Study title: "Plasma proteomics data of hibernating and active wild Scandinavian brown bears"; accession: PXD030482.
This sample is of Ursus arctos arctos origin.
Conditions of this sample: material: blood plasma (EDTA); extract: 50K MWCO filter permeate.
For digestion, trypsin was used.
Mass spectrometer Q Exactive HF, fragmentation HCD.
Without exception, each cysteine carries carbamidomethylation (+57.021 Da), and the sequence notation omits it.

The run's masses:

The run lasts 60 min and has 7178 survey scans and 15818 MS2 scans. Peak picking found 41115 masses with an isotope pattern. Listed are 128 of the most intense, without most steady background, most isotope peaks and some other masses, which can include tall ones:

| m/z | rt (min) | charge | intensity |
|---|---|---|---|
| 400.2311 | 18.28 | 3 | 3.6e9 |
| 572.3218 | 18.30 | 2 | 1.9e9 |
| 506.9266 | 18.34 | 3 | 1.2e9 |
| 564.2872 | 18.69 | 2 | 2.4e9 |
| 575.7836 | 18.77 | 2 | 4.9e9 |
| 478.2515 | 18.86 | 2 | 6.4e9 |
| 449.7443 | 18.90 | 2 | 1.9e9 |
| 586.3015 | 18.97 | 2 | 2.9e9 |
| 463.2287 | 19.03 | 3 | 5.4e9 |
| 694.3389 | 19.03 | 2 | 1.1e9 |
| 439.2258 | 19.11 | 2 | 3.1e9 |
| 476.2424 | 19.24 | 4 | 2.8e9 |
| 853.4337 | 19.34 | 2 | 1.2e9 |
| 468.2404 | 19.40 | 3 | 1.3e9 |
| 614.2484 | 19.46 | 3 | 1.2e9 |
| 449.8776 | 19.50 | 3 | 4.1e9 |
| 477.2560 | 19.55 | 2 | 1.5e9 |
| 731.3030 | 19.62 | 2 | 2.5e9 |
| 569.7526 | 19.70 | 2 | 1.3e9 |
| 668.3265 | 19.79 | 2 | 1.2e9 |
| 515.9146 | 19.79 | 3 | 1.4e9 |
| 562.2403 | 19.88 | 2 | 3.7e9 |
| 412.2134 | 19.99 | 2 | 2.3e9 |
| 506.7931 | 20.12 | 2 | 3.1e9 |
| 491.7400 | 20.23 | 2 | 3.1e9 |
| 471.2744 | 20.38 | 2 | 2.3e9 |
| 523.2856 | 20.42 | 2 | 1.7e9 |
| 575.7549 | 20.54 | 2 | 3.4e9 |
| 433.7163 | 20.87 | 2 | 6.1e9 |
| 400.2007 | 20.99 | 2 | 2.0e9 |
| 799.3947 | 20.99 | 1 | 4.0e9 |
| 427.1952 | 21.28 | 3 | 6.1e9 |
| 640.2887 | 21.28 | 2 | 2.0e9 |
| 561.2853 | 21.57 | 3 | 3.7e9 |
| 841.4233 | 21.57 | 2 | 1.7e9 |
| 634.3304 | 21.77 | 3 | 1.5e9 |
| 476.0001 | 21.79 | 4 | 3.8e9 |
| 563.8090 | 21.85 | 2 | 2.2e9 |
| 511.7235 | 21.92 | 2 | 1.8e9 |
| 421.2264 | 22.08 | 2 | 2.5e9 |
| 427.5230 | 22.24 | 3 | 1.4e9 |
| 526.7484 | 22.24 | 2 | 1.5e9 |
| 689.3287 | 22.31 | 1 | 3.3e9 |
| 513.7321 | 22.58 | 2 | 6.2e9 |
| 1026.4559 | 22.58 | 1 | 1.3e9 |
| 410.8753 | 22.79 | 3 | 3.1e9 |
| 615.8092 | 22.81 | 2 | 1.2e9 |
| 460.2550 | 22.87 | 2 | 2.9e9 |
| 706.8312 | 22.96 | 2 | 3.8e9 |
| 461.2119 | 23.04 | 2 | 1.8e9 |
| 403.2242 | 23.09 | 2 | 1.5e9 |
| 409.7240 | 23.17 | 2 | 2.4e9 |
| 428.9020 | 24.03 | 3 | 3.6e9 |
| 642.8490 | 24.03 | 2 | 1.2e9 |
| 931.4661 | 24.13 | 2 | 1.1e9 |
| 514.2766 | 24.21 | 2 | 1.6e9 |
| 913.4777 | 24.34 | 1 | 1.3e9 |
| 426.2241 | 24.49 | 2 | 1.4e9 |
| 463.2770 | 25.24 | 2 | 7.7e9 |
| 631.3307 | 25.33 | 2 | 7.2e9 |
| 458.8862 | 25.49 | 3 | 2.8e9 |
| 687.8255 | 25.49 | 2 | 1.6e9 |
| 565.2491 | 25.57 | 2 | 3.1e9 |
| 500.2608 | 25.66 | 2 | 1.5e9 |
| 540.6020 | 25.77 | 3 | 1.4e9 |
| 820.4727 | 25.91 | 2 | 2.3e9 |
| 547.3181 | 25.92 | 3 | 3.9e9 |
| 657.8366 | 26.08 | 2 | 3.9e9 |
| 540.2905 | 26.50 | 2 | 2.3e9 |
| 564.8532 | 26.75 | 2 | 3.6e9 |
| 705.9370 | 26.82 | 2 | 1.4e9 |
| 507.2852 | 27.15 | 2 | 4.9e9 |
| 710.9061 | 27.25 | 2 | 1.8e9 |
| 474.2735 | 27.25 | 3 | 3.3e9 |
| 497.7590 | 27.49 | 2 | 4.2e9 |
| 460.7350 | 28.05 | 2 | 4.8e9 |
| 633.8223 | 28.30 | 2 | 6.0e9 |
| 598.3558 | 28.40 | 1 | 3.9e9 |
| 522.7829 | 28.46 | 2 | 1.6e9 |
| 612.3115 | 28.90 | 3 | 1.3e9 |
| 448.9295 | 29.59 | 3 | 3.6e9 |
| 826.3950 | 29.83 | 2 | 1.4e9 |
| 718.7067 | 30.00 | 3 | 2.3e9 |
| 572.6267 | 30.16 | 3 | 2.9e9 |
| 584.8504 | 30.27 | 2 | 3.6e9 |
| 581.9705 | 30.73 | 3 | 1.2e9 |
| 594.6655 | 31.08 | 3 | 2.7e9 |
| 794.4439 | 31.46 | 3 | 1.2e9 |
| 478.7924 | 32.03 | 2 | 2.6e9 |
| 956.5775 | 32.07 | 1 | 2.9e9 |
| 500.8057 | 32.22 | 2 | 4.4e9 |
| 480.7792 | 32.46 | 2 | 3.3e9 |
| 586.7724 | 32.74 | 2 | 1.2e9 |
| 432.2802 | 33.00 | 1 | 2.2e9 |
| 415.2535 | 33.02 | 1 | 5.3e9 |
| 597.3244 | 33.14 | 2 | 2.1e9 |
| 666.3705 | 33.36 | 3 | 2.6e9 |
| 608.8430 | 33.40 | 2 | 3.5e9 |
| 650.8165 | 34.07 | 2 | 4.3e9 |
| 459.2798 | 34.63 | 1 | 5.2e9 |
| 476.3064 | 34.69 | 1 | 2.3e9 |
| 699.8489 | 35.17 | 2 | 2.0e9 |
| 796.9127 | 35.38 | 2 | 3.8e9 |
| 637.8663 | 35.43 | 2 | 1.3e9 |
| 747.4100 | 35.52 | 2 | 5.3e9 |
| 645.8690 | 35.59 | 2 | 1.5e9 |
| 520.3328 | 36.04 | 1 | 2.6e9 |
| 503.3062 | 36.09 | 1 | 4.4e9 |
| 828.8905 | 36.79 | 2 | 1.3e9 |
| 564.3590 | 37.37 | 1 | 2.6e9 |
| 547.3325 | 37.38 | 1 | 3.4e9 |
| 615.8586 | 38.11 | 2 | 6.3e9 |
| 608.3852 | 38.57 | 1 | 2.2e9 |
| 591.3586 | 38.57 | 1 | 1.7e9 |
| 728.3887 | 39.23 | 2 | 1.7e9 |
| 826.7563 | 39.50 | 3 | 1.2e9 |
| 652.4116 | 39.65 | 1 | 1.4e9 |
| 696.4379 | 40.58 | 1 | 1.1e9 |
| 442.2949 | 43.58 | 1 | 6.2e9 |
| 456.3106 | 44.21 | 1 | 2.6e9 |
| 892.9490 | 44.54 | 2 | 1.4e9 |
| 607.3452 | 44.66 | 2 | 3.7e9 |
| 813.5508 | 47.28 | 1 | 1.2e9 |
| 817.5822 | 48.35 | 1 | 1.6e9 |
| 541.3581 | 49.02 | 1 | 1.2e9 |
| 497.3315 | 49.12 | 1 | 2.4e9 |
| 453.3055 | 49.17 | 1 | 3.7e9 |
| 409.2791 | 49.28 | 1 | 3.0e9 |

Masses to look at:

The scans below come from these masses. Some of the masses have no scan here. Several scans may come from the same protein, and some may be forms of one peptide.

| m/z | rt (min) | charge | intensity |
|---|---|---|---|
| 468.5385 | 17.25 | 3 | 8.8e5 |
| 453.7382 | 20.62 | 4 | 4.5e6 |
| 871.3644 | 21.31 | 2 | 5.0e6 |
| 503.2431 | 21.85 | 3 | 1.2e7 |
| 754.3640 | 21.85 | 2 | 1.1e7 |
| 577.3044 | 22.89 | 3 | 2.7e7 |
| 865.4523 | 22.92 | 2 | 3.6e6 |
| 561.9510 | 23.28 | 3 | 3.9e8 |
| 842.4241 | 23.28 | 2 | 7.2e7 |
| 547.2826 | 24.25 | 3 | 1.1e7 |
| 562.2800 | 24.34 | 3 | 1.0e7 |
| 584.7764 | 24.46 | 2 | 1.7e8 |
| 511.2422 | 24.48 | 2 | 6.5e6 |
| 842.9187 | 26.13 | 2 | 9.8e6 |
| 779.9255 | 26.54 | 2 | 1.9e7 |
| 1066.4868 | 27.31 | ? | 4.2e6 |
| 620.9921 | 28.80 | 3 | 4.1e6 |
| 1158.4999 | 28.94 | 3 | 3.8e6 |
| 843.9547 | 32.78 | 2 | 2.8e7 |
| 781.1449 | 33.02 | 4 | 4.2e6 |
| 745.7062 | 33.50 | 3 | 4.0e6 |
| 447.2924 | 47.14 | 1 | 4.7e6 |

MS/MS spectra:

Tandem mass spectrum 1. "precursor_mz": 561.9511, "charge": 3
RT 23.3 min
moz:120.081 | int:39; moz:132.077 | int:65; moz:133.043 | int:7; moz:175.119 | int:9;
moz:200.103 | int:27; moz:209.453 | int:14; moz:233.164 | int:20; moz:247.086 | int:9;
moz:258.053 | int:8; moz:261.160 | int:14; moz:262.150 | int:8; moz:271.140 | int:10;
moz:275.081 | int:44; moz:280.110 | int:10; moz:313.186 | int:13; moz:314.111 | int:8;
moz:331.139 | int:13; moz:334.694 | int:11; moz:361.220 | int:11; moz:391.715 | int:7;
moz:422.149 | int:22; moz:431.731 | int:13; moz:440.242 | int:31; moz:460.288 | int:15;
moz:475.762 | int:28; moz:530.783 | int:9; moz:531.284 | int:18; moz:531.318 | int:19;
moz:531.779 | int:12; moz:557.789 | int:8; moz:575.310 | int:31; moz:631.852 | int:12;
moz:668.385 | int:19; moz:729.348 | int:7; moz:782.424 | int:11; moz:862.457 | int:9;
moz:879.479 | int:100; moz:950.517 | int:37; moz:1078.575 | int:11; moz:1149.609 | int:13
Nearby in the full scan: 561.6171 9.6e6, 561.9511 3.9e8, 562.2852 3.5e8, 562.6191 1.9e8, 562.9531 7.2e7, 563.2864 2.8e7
Peak labels: 120.081 [immonium F]; 133.043 [immonium C(cam)]; 175.119 [y(1)]; 200.103 [AQ internal]; 233.164 [FL-28 internal]; 247.086 [a(2)]; 258.053 [b(2)-17]; 261.160 [FL internal]; 262.150 [y(2)]; 271.140 [AQA internal]; 275.081 [b(2)]; 313.186 [LAQ internal]; 334.694 [y(6)^2]; 361.220 [y(3)]; 391.715 [y(7)^2]; 422.149 [b(3)]; 431.731 [y(8)-17^2]; 440.242 [y(8)^2]; 460.288 [y(4)]; 475.762 [y(9)^2]; 530.783 [y(10)-18^2]; 575.310 [y(11)^2]; 631.852 [y(12)^2]; 668.385 [y(6)]; 782.424 [y(7)]; 862.457 [y(8)-17]; 879.479 [y(8)]; 950.517 [y(9)]; 1078.575 [y(10)]; 1149.609 [y(11)]
Interpretation: NCFLAQAPNHAVVSR
Certainty: high
Alternative assignments: none found

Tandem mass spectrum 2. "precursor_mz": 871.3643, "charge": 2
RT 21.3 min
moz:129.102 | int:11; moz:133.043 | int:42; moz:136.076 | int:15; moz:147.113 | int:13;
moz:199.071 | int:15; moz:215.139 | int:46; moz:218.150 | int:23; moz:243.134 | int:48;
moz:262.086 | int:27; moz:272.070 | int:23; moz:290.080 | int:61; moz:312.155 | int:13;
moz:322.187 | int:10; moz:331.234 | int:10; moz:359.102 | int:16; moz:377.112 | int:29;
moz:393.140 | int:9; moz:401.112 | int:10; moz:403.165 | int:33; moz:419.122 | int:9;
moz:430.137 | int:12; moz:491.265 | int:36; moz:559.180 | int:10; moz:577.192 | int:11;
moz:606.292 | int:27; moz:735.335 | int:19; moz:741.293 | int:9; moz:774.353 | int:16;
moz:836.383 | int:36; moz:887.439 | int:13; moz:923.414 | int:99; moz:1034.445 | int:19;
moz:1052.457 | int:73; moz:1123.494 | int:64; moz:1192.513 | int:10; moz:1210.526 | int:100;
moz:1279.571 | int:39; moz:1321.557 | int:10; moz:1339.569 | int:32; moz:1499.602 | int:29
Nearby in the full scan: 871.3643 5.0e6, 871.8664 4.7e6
Peak labels: 129.102 [y(1)-18]; 133.043 [immonium C(cam)]; 147.113 [y(1)]; 215.139 [a(2)]; 218.150 [y(2)]; 243.134 [b(2)]; 262.086 [EC-28 internal]; 272.070 [EC-18 internal]; 290.080 [EC internal]; 331.234 [y(3)]; 359.102 [CES-18 internal]; 377.112 [CES internal]; 401.112 [ECE-18 internal]; 403.165 [b(3)]; 419.122 [ECE internal]; 491.265 [y(4)]; 606.292 [y(5)]; 735.335 [y(6)]; 741.293 [y(13)-18^2]; 836.383 [y(7)]; 923.414 [y(8)]; 1034.445 [y(9)-18]; 1052.457 [y(9)]; 1123.494 [y(10)]; 1192.513 [y(11)-18]; 1210.526 [y(11)]; 1321.557 [y(12)-18]; 1339.569 [y(12)]; 1499.602 [y(13)]
Interpretation: IECESAESTEDCIAK
Certainty: high
Alternative assignments: none found

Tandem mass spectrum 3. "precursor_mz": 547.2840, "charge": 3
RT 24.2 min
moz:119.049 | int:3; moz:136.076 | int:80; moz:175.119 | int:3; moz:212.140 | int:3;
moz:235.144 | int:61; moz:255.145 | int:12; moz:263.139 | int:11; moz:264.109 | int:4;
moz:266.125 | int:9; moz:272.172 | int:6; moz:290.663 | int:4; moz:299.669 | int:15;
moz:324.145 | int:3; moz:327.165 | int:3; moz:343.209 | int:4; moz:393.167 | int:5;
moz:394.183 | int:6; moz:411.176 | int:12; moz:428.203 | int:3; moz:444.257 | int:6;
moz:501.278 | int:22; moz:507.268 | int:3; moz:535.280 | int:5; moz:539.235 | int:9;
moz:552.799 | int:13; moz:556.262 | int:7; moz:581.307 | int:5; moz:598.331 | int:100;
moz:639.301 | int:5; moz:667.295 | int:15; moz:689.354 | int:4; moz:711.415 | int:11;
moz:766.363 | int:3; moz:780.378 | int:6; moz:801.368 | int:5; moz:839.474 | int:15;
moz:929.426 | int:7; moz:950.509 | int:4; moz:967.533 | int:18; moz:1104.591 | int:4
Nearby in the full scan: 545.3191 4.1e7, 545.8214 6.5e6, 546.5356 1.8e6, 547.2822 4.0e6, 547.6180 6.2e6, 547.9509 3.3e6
Peak labels: 136.076 [immonium Y]; 175.119 [y(1)]; 235.144 [a(2)]; 255.145 [y(2)-17]; 263.139 [b(2)]; 266.125 [HQ internal]; 272.172 [y(2)]; 290.663 [y(6)-18^2]; 299.669 [y(6)^2]; 324.145 [WH internal]; 327.165 [PGTA internal]; 343.209 [y(3)]; 393.167 [SWH-18 internal]; 394.183 [HQQ internal]; 411.176 [SWH internal]; 444.257 [y(4)]; 501.278 [y(5)]; 507.268 [HQQL internal]; 539.235 [SWHQ internal]; 552.799 [y(10)^2]; 581.307 [y(6)-17]; 598.331 [y(6)]; 689.354 [y(12)^2]; 711.415 [y(7)]; 801.368 [b(6)]; 839.474 [y(8)]; 929.426 [b(7)]; 950.509 [y(9)-17]; 967.533 [y(9)]; 1104.591 [y(10)]
Interpretation: YVSWHQQLPGTAPR
Certainty: high
Alternative assignments: none found

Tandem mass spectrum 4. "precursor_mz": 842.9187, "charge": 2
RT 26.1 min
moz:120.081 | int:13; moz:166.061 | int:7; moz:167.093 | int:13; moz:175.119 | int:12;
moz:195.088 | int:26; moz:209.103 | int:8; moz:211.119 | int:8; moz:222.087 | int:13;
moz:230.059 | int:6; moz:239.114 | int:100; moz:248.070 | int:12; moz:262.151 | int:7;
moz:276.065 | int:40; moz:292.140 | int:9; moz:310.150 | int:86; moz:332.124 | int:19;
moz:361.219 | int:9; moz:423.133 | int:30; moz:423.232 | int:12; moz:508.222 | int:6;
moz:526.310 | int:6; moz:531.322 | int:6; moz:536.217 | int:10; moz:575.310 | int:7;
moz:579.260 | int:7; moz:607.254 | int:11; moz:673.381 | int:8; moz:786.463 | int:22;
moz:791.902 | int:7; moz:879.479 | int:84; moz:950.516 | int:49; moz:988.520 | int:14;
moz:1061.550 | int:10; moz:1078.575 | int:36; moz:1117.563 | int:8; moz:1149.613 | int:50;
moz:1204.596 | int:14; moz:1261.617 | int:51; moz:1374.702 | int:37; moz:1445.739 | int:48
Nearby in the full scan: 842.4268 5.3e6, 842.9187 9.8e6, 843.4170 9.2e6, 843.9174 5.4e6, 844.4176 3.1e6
Compared with scan 1, the neutral mass is about 0.99 Da heavier. Recurring here: scan 1's y(1), y(2), y(3), y(8), y(9), y(10), y(11) and y(11)^2. Moved by the same mass: that scan's b(2) to 276.065, b(3) to 423.133.
Peak labels: 120.081 [immonium F]; 175.119 [y(1)]; 209.103 [HA internal]; 248.070 [a(2)]; 262.151 [y(2)]; 276.065 [b(2)]; 361.219 [y(3)]; 423.133 [b(3)]; 508.222 [a(4)]; 531.322 [y(5)]; 536.217 [b(4)]; 575.310 [y(11)^2]; 579.260 [a(5)]; 607.254 [b(5)]; 879.479 [y(8)]; 950.516 [y(9)]; 1061.550 [y(10)-17]; 1078.575 [y(10)]; 1149.613 [y(11)]
Interpretation: N(+0.98)CFLAQAPNHAVVSR
Certainty: high
Alternative assignments: none found

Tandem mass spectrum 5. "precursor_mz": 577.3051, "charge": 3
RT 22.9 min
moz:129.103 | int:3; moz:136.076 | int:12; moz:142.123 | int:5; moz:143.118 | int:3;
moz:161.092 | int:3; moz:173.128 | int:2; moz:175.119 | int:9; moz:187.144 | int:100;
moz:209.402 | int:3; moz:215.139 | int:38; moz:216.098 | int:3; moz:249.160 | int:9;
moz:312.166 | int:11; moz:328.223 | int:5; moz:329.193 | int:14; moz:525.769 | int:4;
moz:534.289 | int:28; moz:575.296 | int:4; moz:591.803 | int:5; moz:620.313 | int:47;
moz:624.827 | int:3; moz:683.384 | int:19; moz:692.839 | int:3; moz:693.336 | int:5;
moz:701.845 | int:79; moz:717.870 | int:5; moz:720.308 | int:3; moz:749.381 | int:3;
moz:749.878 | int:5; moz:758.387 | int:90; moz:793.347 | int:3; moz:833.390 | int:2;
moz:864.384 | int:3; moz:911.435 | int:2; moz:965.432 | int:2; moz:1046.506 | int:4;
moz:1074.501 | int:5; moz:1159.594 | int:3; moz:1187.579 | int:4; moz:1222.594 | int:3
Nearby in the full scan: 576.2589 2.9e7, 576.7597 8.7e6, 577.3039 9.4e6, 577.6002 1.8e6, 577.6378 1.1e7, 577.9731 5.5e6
Peak labels: 136.076 [immonium Y]; 175.119 [y(1)]; 187.144 [a(2)]; 215.139 [b(2)]; 312.166 [y(3)-17]; 328.223 [b(3)]; 329.193 [y(3)]; 534.289 [y(10)^2]; 591.803 [y(11)^2]; 620.313 [y(12)^2]; 683.384 [y(7)]; 692.839 [b(13)-17^2]; 693.336 [y(13)-17^2]; 701.845 [y(13)^2]; 749.381 [y(14)-18^2]; 749.878 [y(14)-18^2 M+1]; 758.387 [y(14)^2]; 1222.594 [y(12)-17]
Interpretation: TIIYGDNNRPSGIPGR
Certainty: high
Alternative assignments: none found

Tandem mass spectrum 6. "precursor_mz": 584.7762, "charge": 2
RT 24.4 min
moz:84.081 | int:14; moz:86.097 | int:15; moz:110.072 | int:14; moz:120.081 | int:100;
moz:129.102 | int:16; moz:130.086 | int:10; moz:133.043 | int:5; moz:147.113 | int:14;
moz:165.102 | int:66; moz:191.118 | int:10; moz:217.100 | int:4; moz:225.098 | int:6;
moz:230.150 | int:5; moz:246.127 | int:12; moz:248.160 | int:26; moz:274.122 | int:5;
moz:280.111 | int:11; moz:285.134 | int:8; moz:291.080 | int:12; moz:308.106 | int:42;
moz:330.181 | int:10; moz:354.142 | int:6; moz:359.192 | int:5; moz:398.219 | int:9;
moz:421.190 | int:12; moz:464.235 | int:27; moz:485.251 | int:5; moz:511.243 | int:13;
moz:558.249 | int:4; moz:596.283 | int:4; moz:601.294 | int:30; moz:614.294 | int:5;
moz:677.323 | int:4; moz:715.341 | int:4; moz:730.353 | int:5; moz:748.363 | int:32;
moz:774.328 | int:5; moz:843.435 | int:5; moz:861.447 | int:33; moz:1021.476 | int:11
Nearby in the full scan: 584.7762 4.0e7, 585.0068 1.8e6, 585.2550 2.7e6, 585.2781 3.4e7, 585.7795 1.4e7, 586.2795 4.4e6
Peak labels: 84.081 [immonium K-17]; 86.097 [immonium L/I]; 110.072 [immonium H]; 120.081 [immonium F]; 129.102 [y(1)-18]; 130.086 [y(1)-17]; 133.043 [immonium C(cam)]; 147.113 [y(1)]; 225.098 [HS internal]; 230.150 [y(2)-18]; 246.127 [CL-28 internal]; 248.160 [y(2)]; 274.122 [CL internal]; 280.111 [a(2)]; 285.134 [FH internal]; 308.106 [b(2)]; 354.142 [HSE internal]; 359.192 [y(3)-18]; 398.219 [LFH internal]; 421.190 [b(3)]; 464.235 [y(4)]; 485.251 [LFHS internal]; 511.243 [y(8)^2]; 558.249 [CLFH internal]; 601.294 [y(5)]; 730.353 [y(6)-18]; 748.363 [y(6)]; 843.435 [y(7)-18]; 861.447 [y(7)]; 1021.476 [y(8)]
Interpretation: FCLFHSETK
Certainty: high
Alternative assignments: none found

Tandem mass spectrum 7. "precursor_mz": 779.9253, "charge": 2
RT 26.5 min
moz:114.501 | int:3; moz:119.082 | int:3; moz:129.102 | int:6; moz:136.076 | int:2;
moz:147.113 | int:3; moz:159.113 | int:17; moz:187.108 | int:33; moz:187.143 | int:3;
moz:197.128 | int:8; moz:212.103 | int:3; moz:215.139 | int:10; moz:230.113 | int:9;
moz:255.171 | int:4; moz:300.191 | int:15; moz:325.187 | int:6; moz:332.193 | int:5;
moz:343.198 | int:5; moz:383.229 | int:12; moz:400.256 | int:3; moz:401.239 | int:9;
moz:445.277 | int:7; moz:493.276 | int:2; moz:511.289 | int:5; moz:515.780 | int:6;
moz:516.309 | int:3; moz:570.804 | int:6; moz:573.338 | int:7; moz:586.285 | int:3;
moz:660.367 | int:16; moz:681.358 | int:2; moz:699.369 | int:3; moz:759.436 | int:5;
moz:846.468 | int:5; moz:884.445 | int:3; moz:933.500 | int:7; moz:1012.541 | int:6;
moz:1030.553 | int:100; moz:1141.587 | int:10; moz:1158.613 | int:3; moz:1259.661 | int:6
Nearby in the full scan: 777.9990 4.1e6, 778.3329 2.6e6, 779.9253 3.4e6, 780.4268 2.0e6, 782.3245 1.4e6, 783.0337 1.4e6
Peak labels: 129.102 [y(1)-18]; 147.113 [y(1)]; 159.113 [a(2)]; 187.108 [b(2)]; 187.143 [LT-28 internal]; 197.128 [LT-18 internal]; 212.103 [TQ-18 internal]; 215.139 [LT internal]; 230.113 [TQ internal]; 300.191 [b(3)]; 325.187 [LTQ-18 internal]; 332.193 [y(3)]; 343.198 [LTQ internal]; 383.229 [b(4)-18]; 401.239 [b(4)]; 445.277 [y(4)]; 511.289 [b(5)-18]; 515.780 [y(11)^2]; 516.309 [y(5)]; 570.804 [y(12)-18^2]; 573.338 [y(6)]; 660.367 [y(7)]; 759.436 [y(8)]; 846.468 [y(9)]; 933.500 [y(10)]; 1012.541 [y(11)-18]; 1030.553 [y(11)]; 1141.587 [y(12)-17]; 1158.613 [y(12)]; 1259.661 [y(13)]
Interpretation: SVLTQPSSVSGALGQK
Certainty: high
Alternative assignments: none found

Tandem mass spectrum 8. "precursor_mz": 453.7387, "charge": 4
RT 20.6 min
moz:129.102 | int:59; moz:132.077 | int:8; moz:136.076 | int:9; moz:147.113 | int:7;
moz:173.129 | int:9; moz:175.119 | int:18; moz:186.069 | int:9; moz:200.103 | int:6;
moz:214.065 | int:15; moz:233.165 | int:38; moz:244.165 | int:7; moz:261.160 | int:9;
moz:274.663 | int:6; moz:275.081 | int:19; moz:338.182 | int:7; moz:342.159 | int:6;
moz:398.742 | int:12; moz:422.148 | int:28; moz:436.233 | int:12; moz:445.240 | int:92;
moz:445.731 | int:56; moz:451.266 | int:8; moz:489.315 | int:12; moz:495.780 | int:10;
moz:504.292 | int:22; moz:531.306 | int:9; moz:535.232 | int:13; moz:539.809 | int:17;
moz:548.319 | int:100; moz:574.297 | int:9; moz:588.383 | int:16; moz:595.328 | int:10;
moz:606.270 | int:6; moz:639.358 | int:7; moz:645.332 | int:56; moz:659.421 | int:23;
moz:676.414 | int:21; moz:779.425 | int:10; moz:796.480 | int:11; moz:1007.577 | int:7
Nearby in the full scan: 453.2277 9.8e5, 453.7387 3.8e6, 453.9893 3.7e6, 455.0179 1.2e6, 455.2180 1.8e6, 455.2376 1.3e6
Relative to scan 1, this peptide measures about 128.09 Da heavier. Recurring here: scan 1's b(2) and b(3). Moved by the same mass, divided by the ion's charge: that scan's y(3) to 489.315 (y(4) here), y(4) to 588.383 (y(5) here), y(6) to 796.480 (y(7) here), y(6)^2 to 398.742 (y(7)^2 here), y(8) to 1007.577 (y(9) here).
Peak labels: 129.102 [y(1)-18]; 147.113 [y(1)]; 275.081 [b(2)]; 398.742 [y(7)^2]; 422.148 [b(3)]; 489.315 [y(4)]; 495.780 [y(9)-17^2]; 504.292 [y(9)^2]; 535.232 [b(4)]; 539.809 [y(10)^2]; 588.383 [y(5)]; 595.328 [y(11)-17^2]; 606.270 [b(5)]; 639.358 [y(12)^2]; 659.421 [y(6)]; 796.480 [y(7)]; 1007.577 [y(9)]
Interpretation: NCFLAQAPNHAVVSRK
Certainty: high
Alternative assignments: none found

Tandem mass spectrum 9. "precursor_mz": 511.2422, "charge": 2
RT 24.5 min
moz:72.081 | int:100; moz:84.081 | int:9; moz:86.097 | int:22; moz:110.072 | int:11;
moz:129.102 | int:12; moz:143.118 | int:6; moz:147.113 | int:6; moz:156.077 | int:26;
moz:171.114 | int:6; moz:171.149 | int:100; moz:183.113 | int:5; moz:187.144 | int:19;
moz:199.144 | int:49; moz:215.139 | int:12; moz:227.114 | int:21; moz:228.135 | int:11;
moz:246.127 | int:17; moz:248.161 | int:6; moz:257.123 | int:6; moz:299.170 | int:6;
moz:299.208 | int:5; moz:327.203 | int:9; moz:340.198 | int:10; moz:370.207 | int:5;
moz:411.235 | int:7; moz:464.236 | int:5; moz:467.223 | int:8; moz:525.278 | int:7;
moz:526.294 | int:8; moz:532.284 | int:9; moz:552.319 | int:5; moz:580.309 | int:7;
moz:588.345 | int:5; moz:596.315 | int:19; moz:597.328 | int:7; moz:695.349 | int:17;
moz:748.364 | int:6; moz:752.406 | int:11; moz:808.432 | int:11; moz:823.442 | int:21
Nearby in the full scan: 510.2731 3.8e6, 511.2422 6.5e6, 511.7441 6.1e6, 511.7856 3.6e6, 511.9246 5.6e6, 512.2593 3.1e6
Against scan 6, this peptide measures about 147.07 Da lighter. Recurring here: that scan's y(1), y(2), y(4) and y(6).
Peak labels: 84.081 [immonium K-17]; 86.097 [immonium L/I]; 110.072 [immonium H]; 129.102 [y(1)-18]; 147.113 [y(1)]; 246.127 [a(2)]; 248.161 [y(2)]; 464.236 [y(4)]; 748.364 [y(6)]
Interpretation: CLFHSETK
Certainty: medium
Alternative assignments: none found

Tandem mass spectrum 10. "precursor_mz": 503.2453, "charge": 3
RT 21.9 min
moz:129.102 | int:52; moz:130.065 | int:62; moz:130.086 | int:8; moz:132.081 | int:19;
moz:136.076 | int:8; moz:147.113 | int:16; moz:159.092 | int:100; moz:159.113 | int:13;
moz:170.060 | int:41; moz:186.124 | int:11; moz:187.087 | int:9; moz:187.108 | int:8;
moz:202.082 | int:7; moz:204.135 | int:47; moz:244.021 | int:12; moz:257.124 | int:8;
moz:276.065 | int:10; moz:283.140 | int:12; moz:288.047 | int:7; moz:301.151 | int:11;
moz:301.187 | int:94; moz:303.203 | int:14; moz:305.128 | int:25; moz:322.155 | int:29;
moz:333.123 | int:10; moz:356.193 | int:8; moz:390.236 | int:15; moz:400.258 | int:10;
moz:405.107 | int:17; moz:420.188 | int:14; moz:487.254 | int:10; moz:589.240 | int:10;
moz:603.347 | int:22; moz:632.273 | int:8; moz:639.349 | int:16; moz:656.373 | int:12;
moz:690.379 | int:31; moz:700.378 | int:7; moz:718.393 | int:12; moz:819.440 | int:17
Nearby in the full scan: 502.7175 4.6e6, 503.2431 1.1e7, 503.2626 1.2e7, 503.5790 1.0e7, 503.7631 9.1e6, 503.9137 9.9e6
Peak labels: 129.102 [y(1)-18]; 130.086 [y(1)-17]; 147.113 [y(1)]; 159.092 [immonium W]; 186.124 [y(2)-18]; 187.108 [y(2)-17]; 204.135 [y(2)]; 283.140 [SVN-18 internal]; 301.151 [SVN internal]; 303.203 [y(3)]; 390.236 [y(4)]; 405.107 [CDE internal]; 487.254 [y(5)-17]; 603.347 [y(6)]; 632.273 [b(5)]; 690.379 [y(7)]
Interpretation: VKCDEWSVNSVGK
Certainty: high
Alternative assignments: none found

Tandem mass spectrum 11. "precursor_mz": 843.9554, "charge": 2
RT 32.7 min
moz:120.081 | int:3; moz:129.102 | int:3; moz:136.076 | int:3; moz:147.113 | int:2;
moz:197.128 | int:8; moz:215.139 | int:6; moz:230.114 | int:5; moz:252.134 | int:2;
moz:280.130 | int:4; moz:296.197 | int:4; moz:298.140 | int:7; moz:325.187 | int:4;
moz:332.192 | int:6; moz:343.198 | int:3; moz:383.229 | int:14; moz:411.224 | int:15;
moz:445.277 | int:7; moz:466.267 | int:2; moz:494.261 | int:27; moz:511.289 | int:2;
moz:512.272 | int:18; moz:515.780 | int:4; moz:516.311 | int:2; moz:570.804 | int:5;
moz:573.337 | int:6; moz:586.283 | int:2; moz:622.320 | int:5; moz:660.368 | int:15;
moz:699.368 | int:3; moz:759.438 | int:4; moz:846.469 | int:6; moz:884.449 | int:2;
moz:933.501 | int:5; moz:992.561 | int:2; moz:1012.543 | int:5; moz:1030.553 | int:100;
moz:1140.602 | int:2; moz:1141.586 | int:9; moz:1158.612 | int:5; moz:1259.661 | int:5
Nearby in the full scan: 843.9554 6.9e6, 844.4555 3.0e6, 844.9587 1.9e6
Compared with scan 7, this peptide measures about 128.06 Da heavier. Shared peaks include that scan's y(7), y(8), y(9), y(10), y(11), y(11)^2, y(12) and y(13).
Peak labels: 129.102 [y(1)-18]; 147.113 [y(1)]; 197.128 [LT-18 internal]; 215.139 [LT internal]; 230.114 [TQ internal]; 298.140 [b(3)-17]; 325.187 [LTQ-18 internal]; 332.192 [y(3)]; 343.198 [LTQ internal]; 411.224 [b(4)-17]; 445.277 [y(4)]; 511.289 [b(5)-18]; 512.272 [b(5)-17]; 515.780 [y(11)^2]; 516.311 [y(5)]; 570.804 [y(12)-18^2]; 573.337 [y(6)]; 660.368 [y(7)]; 759.438 [y(8)]; 846.469 [y(9)]; 933.501 [y(10)]; 1012.543 [y(11)-18]; 1030.553 [y(11)]; 1140.602 [y(12)-18]; 1141.586 [y(12)-17]; 1158.612 [y(12)]; 1259.661 [y(13)]
Interpretation: QSVLTQPSSVSGALGQK
Certainty: high
Alternative assignments: none found

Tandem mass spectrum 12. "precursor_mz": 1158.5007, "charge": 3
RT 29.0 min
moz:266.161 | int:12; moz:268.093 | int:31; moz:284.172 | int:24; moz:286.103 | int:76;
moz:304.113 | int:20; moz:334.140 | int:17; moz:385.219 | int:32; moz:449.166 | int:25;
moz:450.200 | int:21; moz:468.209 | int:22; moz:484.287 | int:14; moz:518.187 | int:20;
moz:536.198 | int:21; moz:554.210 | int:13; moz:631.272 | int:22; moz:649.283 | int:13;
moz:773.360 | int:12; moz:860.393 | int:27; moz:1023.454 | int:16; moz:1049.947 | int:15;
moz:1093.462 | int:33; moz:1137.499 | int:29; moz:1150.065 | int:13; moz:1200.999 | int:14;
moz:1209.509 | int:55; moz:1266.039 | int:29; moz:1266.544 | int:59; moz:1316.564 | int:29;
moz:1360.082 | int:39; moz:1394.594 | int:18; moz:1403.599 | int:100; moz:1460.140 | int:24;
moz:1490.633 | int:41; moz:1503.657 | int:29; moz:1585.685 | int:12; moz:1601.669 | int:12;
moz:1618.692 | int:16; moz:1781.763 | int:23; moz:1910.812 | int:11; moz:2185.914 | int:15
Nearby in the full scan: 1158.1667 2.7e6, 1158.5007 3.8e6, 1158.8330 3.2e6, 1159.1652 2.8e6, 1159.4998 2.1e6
Peak labels: 266.161 [y(2)-18]; 284.172 [y(2)]; 286.103 [b(3)-18]; 304.113 [b(3)]; 385.219 [y(3)]; 449.166 [b(4)-18]; 484.287 [y(4)]; 536.198 [b(5)-18]; 554.210 [b(5)]; 649.283 [b(6)-18]; 773.360 [y(6)]; 860.393 [y(7)]; 1023.454 [y(8)]; 1049.947 [y(17)^2]; 1093.462 [y(18)^2]; 1137.499 [y(9)]; 1200.999 [y(20)-17^2]; 1209.509 [y(20)^2]; 1266.039 [y(21)^2]; 1266.544 [y(10)]; 1316.564 [y(22)^2]; 1360.082 [y(23)^2]; 1394.594 [y(24)-18^2]; 1403.599 [y(11)]; 1460.140 [y(25)^2]; 1490.633 [y(12)]; 1503.657 [y(26)^2]; 1601.669 [y(13)-17]; 1618.692 [y(13)]; 1781.763 [y(14)]; 1910.812 [y(15)]; 2185.914 [y(18)]
Interpretation: DSTYSLSSTLTMSSTEYQSHENYSCEVTHK isolated at M+1
Certainty: high
Alternative assignments: none found

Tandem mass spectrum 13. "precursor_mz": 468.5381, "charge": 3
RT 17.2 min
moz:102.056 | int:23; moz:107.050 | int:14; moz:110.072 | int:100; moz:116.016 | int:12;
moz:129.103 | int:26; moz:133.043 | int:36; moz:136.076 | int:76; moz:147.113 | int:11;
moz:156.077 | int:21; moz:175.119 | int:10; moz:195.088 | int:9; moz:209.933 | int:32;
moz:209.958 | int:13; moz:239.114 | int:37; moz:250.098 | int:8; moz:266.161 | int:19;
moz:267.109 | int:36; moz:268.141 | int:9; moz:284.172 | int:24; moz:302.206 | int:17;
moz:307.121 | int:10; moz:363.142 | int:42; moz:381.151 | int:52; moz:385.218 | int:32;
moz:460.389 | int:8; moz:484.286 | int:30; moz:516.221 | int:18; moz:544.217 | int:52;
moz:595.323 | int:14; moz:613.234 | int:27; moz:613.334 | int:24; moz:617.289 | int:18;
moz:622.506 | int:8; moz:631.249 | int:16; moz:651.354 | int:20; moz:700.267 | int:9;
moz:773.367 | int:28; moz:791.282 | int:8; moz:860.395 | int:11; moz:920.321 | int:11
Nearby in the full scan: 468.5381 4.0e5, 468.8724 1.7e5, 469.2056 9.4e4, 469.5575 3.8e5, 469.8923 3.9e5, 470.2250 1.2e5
Peak labels: 102.056 [immonium E]; 110.072 [immonium H]; 129.103 [y(1)-18]; 133.043 [immonium C(cam)]; 136.076 [immonium Y]; 147.113 [y(1)]; 239.114 [a(2)]; 266.161 [y(2)-18]; 267.109 [b(2)]; 284.172 [y(2)]; 307.121 [b(5)-18^2]; 363.142 [b(3)-18]; 381.151 [b(3)]; 385.218 [y(3)]; 484.286 [y(4)]; 516.221 [a(4)]; 544.217 [b(4)]; 595.323 [y(5)-18]; 613.234 [b(5)-18]; 613.334 [y(5)]; 631.249 [b(5)]; 773.367 [y(6)]; 791.282 [b(6)]; 860.395 [y(7)]; 920.321 [b(7)]
Interpretation: HENYSCEVTHK
Certainty: high
Alternative assignments: none found

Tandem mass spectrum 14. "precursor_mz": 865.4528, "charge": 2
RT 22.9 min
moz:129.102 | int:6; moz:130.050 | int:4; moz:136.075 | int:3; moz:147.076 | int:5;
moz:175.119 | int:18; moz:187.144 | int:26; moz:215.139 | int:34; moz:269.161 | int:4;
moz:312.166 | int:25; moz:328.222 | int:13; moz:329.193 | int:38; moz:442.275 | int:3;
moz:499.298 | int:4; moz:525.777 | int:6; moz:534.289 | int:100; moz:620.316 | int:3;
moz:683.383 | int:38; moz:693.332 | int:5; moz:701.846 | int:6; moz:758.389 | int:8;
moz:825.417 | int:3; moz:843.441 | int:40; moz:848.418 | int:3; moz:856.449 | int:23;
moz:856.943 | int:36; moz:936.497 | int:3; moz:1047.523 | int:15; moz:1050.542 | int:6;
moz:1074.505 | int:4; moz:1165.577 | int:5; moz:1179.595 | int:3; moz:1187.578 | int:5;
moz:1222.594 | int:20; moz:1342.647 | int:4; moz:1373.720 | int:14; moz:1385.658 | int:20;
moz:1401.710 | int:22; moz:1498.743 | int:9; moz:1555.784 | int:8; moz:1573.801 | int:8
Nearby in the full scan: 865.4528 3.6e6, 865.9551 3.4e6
The same neutral mass as scan 5, in a different charge state and at about the same time. Shared peaks include scan 5's b(3), y(1), y(3), y(7), y(10)^2, y(12)^2, y(13)^2 and y(14)^2.
Peak labels: 136.075 [immonium Y]; 175.119 [y(1)]; 187.144 [a(2)]; 215.139 [b(2)]; 312.166 [y(3)-17]; 328.222 [b(3)]; 329.193 [y(3)]; 442.275 [y(4)]; 499.298 [y(5)]; 525.777 [y(10)-17^2]; 534.289 [y(10)^2]; 620.316 [y(12)^2]; 683.383 [y(7)]; 693.332 [y(13)-17^2]; 701.846 [y(13)^2]; 758.389 [y(14)^2]; 856.449 [precursor-18^2]; 856.943 [precursor-17^2]; 936.497 [y(9)-17]; 1047.523 [b(9)]; 1050.542 [y(10)-17]; 1165.577 [y(11)-17]; 1222.594 [y(12)-17]; 1373.720 [a(13)]; 1385.658 [y(13)-17]; 1401.710 [b(13)]; 1555.784 [b(15)]
Interpretation: TIIYGDNNRPSGIPGR
Certainty: high
Alternative assignments: none found

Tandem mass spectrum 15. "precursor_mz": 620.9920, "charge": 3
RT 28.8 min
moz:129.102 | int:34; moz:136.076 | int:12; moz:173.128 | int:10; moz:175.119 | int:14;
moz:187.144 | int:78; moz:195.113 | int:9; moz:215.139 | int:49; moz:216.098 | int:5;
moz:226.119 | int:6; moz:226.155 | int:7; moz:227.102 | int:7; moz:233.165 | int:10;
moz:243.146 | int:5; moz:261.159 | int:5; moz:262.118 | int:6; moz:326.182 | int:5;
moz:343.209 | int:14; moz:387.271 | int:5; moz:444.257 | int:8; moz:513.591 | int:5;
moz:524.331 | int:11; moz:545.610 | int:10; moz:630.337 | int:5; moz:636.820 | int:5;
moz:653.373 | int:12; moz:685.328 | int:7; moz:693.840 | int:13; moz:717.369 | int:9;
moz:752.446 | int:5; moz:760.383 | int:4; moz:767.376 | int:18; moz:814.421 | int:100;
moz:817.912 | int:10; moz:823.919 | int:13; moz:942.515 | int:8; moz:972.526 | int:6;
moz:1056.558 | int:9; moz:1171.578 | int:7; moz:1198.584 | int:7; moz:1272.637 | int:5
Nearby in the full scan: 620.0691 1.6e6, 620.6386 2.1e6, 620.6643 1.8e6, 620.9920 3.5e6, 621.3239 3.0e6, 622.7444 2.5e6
Peak labels: 175.119 [y(1)]; 187.144 [a(2)]; 215.139 [b(2)]; 216.098 [NT internal]; 226.155 [KP internal]; 233.165 [IF-28 internal]; 261.159 [IF internal]; 262.118 [FN internal]; 326.182 [y(3)-17]; 343.209 [y(3)]; 444.257 [y(4)]; 630.337 [y(5)]; 636.820 [y(11)^2]; 685.328 [y(12)-17^2]; 693.840 [y(12)^2]; 717.369 [y(6)]; 767.376 [y(13)^2]; 814.421 [y(7)]; 823.919 [y(14)^2]; 942.515 [y(8)]; 1171.578 [y(10)]; 1272.637 [y(11)]
Interpretation: TLIFNTNS(+27.99)KPSWTPAR
Certainty: medium
Alternative assignments: TLIFNT(+27.99)NSKPSWTPAR - very low
The peaks do not settle the modification site.

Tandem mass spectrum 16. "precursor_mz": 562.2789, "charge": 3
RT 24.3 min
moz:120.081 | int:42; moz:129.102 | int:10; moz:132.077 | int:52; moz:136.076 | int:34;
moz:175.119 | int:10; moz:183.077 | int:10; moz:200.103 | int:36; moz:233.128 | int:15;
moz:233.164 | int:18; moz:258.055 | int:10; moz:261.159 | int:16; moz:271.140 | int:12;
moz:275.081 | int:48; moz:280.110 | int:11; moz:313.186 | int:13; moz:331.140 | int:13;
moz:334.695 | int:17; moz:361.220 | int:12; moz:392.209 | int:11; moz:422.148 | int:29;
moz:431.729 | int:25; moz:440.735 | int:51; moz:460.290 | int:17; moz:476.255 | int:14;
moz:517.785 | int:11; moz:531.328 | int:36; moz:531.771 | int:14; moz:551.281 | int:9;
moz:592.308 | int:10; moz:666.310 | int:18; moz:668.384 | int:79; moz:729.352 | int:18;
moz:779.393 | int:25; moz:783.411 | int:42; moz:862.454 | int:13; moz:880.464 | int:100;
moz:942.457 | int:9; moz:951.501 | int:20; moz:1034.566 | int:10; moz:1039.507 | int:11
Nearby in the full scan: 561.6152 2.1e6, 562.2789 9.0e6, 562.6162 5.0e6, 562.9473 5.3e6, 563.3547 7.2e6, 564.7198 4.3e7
Same neutral mass as scan 4, at another charge, but 2 min earlier. A modification may sit on another residue here, which would move the fragments between the two sites. Shared peaks include scan 4's y(1), y(3) and y(5).
Peak labels: 120.081 [immonium F]; 175.119 [y(1)]; 200.103 [AQ internal]; 233.164 [FL-28 internal]; 258.055 [b(2)-17]; 261.159 [FL internal]; 271.140 [AQA internal]; 275.081 [b(2)]; 313.186 [LAQ internal]; 334.695 [y(6)^2]; 361.220 [y(3)]; 392.209 [y(7)^2]; 422.148 [b(3)]; 431.729 [y(8)-18^2]; 440.735 [y(8)^2]; 460.290 [y(4)]; 476.255 [y(9)^2]; 531.328 [y(5)]; 531.771 [y(10)-17^2]; 668.384 [y(6)]; 783.411 [y(7)]; 862.454 [y(8)-18]; 880.464 [y(8)]; 951.501 [y(9)]
Interpretation: NCFLAQAPN(+0.98)HAVVSR
Certainty: high
Alternative assignments: none found

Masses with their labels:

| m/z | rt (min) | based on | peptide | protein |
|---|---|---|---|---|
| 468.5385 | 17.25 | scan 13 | HENYSCEVTHK | Ig-like domain-containing protein (A0A452TS12) |
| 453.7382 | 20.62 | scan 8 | NCFLAQAPNHAVVSRK | Serotransferrin (A0A452RUE7) |
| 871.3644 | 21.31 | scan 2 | IECESAESTEDCIAK | Serotransferrin (A0A452RUE7) |
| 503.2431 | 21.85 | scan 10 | VKCDEWSVNSVGK | Serotransferrin (A0A452RUE7) |
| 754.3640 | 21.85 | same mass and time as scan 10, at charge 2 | VKCDEWSVNSVGK | Serotransferrin (A0A452RUE7) |
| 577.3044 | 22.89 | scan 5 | TIIYGDNNRPSGIPGR | Ig-like domain-containing protein (A0A452R3D9) |
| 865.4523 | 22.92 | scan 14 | TIIYGDNNRPSGIPGR | Ig-like domain-containing protein (A0A452R3D9) |
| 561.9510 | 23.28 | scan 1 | NCFLAQAPNHAVVSR | Serotransferrin (A0A452RUE7) |
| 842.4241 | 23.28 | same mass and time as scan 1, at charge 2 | NCFLAQAPNHAVVSR | Serotransferrin (A0A452RUE7) |
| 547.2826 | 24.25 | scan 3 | YVSWHQQLPGTAPR | a variant or close relative of Ig-like domain-containing protein (A0A452R3D9) |
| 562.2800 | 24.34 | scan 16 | NCFLAQAPN(+0.98)HAVVSR | Serotransferrin (A0A452RUE7) |
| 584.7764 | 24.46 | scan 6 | FCLFHSETK | Serotransferrin (A0A452RUE7) |
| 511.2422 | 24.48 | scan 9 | CLFHSETK (uncertain) | Serotransferrin (A0A452RUE7), if the peptide is right |
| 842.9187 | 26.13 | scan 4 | N(+0.98)CFLAQAPNHAVVSR | Serotransferrin (A0A452RUE7) |
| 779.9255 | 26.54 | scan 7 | SVLTQPSSVSGALGQK | Ig-like domain-containing protein (A0A452R3D9) |
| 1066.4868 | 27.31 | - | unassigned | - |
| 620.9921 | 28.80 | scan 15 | TLIFNTNS(+27.99)KPSWTPAR (site uncertain) | Ig-like domain-containing protein (A0A452R730) |
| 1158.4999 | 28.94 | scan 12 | DSTYSLSSTLTMSSTEYQSHENYSCEVTHK isolated at M+1 | Ig-like domain-containing protein (A0A452TS12) |
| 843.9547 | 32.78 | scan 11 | QSVLTQPSSVSGALGQK | Ig-like domain-containing protein (A0A452R3D9) |
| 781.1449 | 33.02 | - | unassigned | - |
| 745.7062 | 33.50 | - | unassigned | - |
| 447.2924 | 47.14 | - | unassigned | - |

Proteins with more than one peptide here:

- Scans 1, 2, 4, 6, 8, 10 and 16: 5 peptides of Serotransferrin (TF, A0A452RUE7, Ursus americanus). These scans cover residues 378-405, 606-621 and 649-657 of its 709 residues. Scan 9 may belong here too.
- Scans 3, 5, 7, 11 and 14: 4 peptides of Ig-like domain-containing protein (A0A452R3D9, Ursus americanus) or of its close relatives.
- Scans 12 and 13: 2 peptides of Ig-like domain-containing protein (A0A452TS12, Ursus maritimus). These scans cover residues 180-209 of its 228 residues.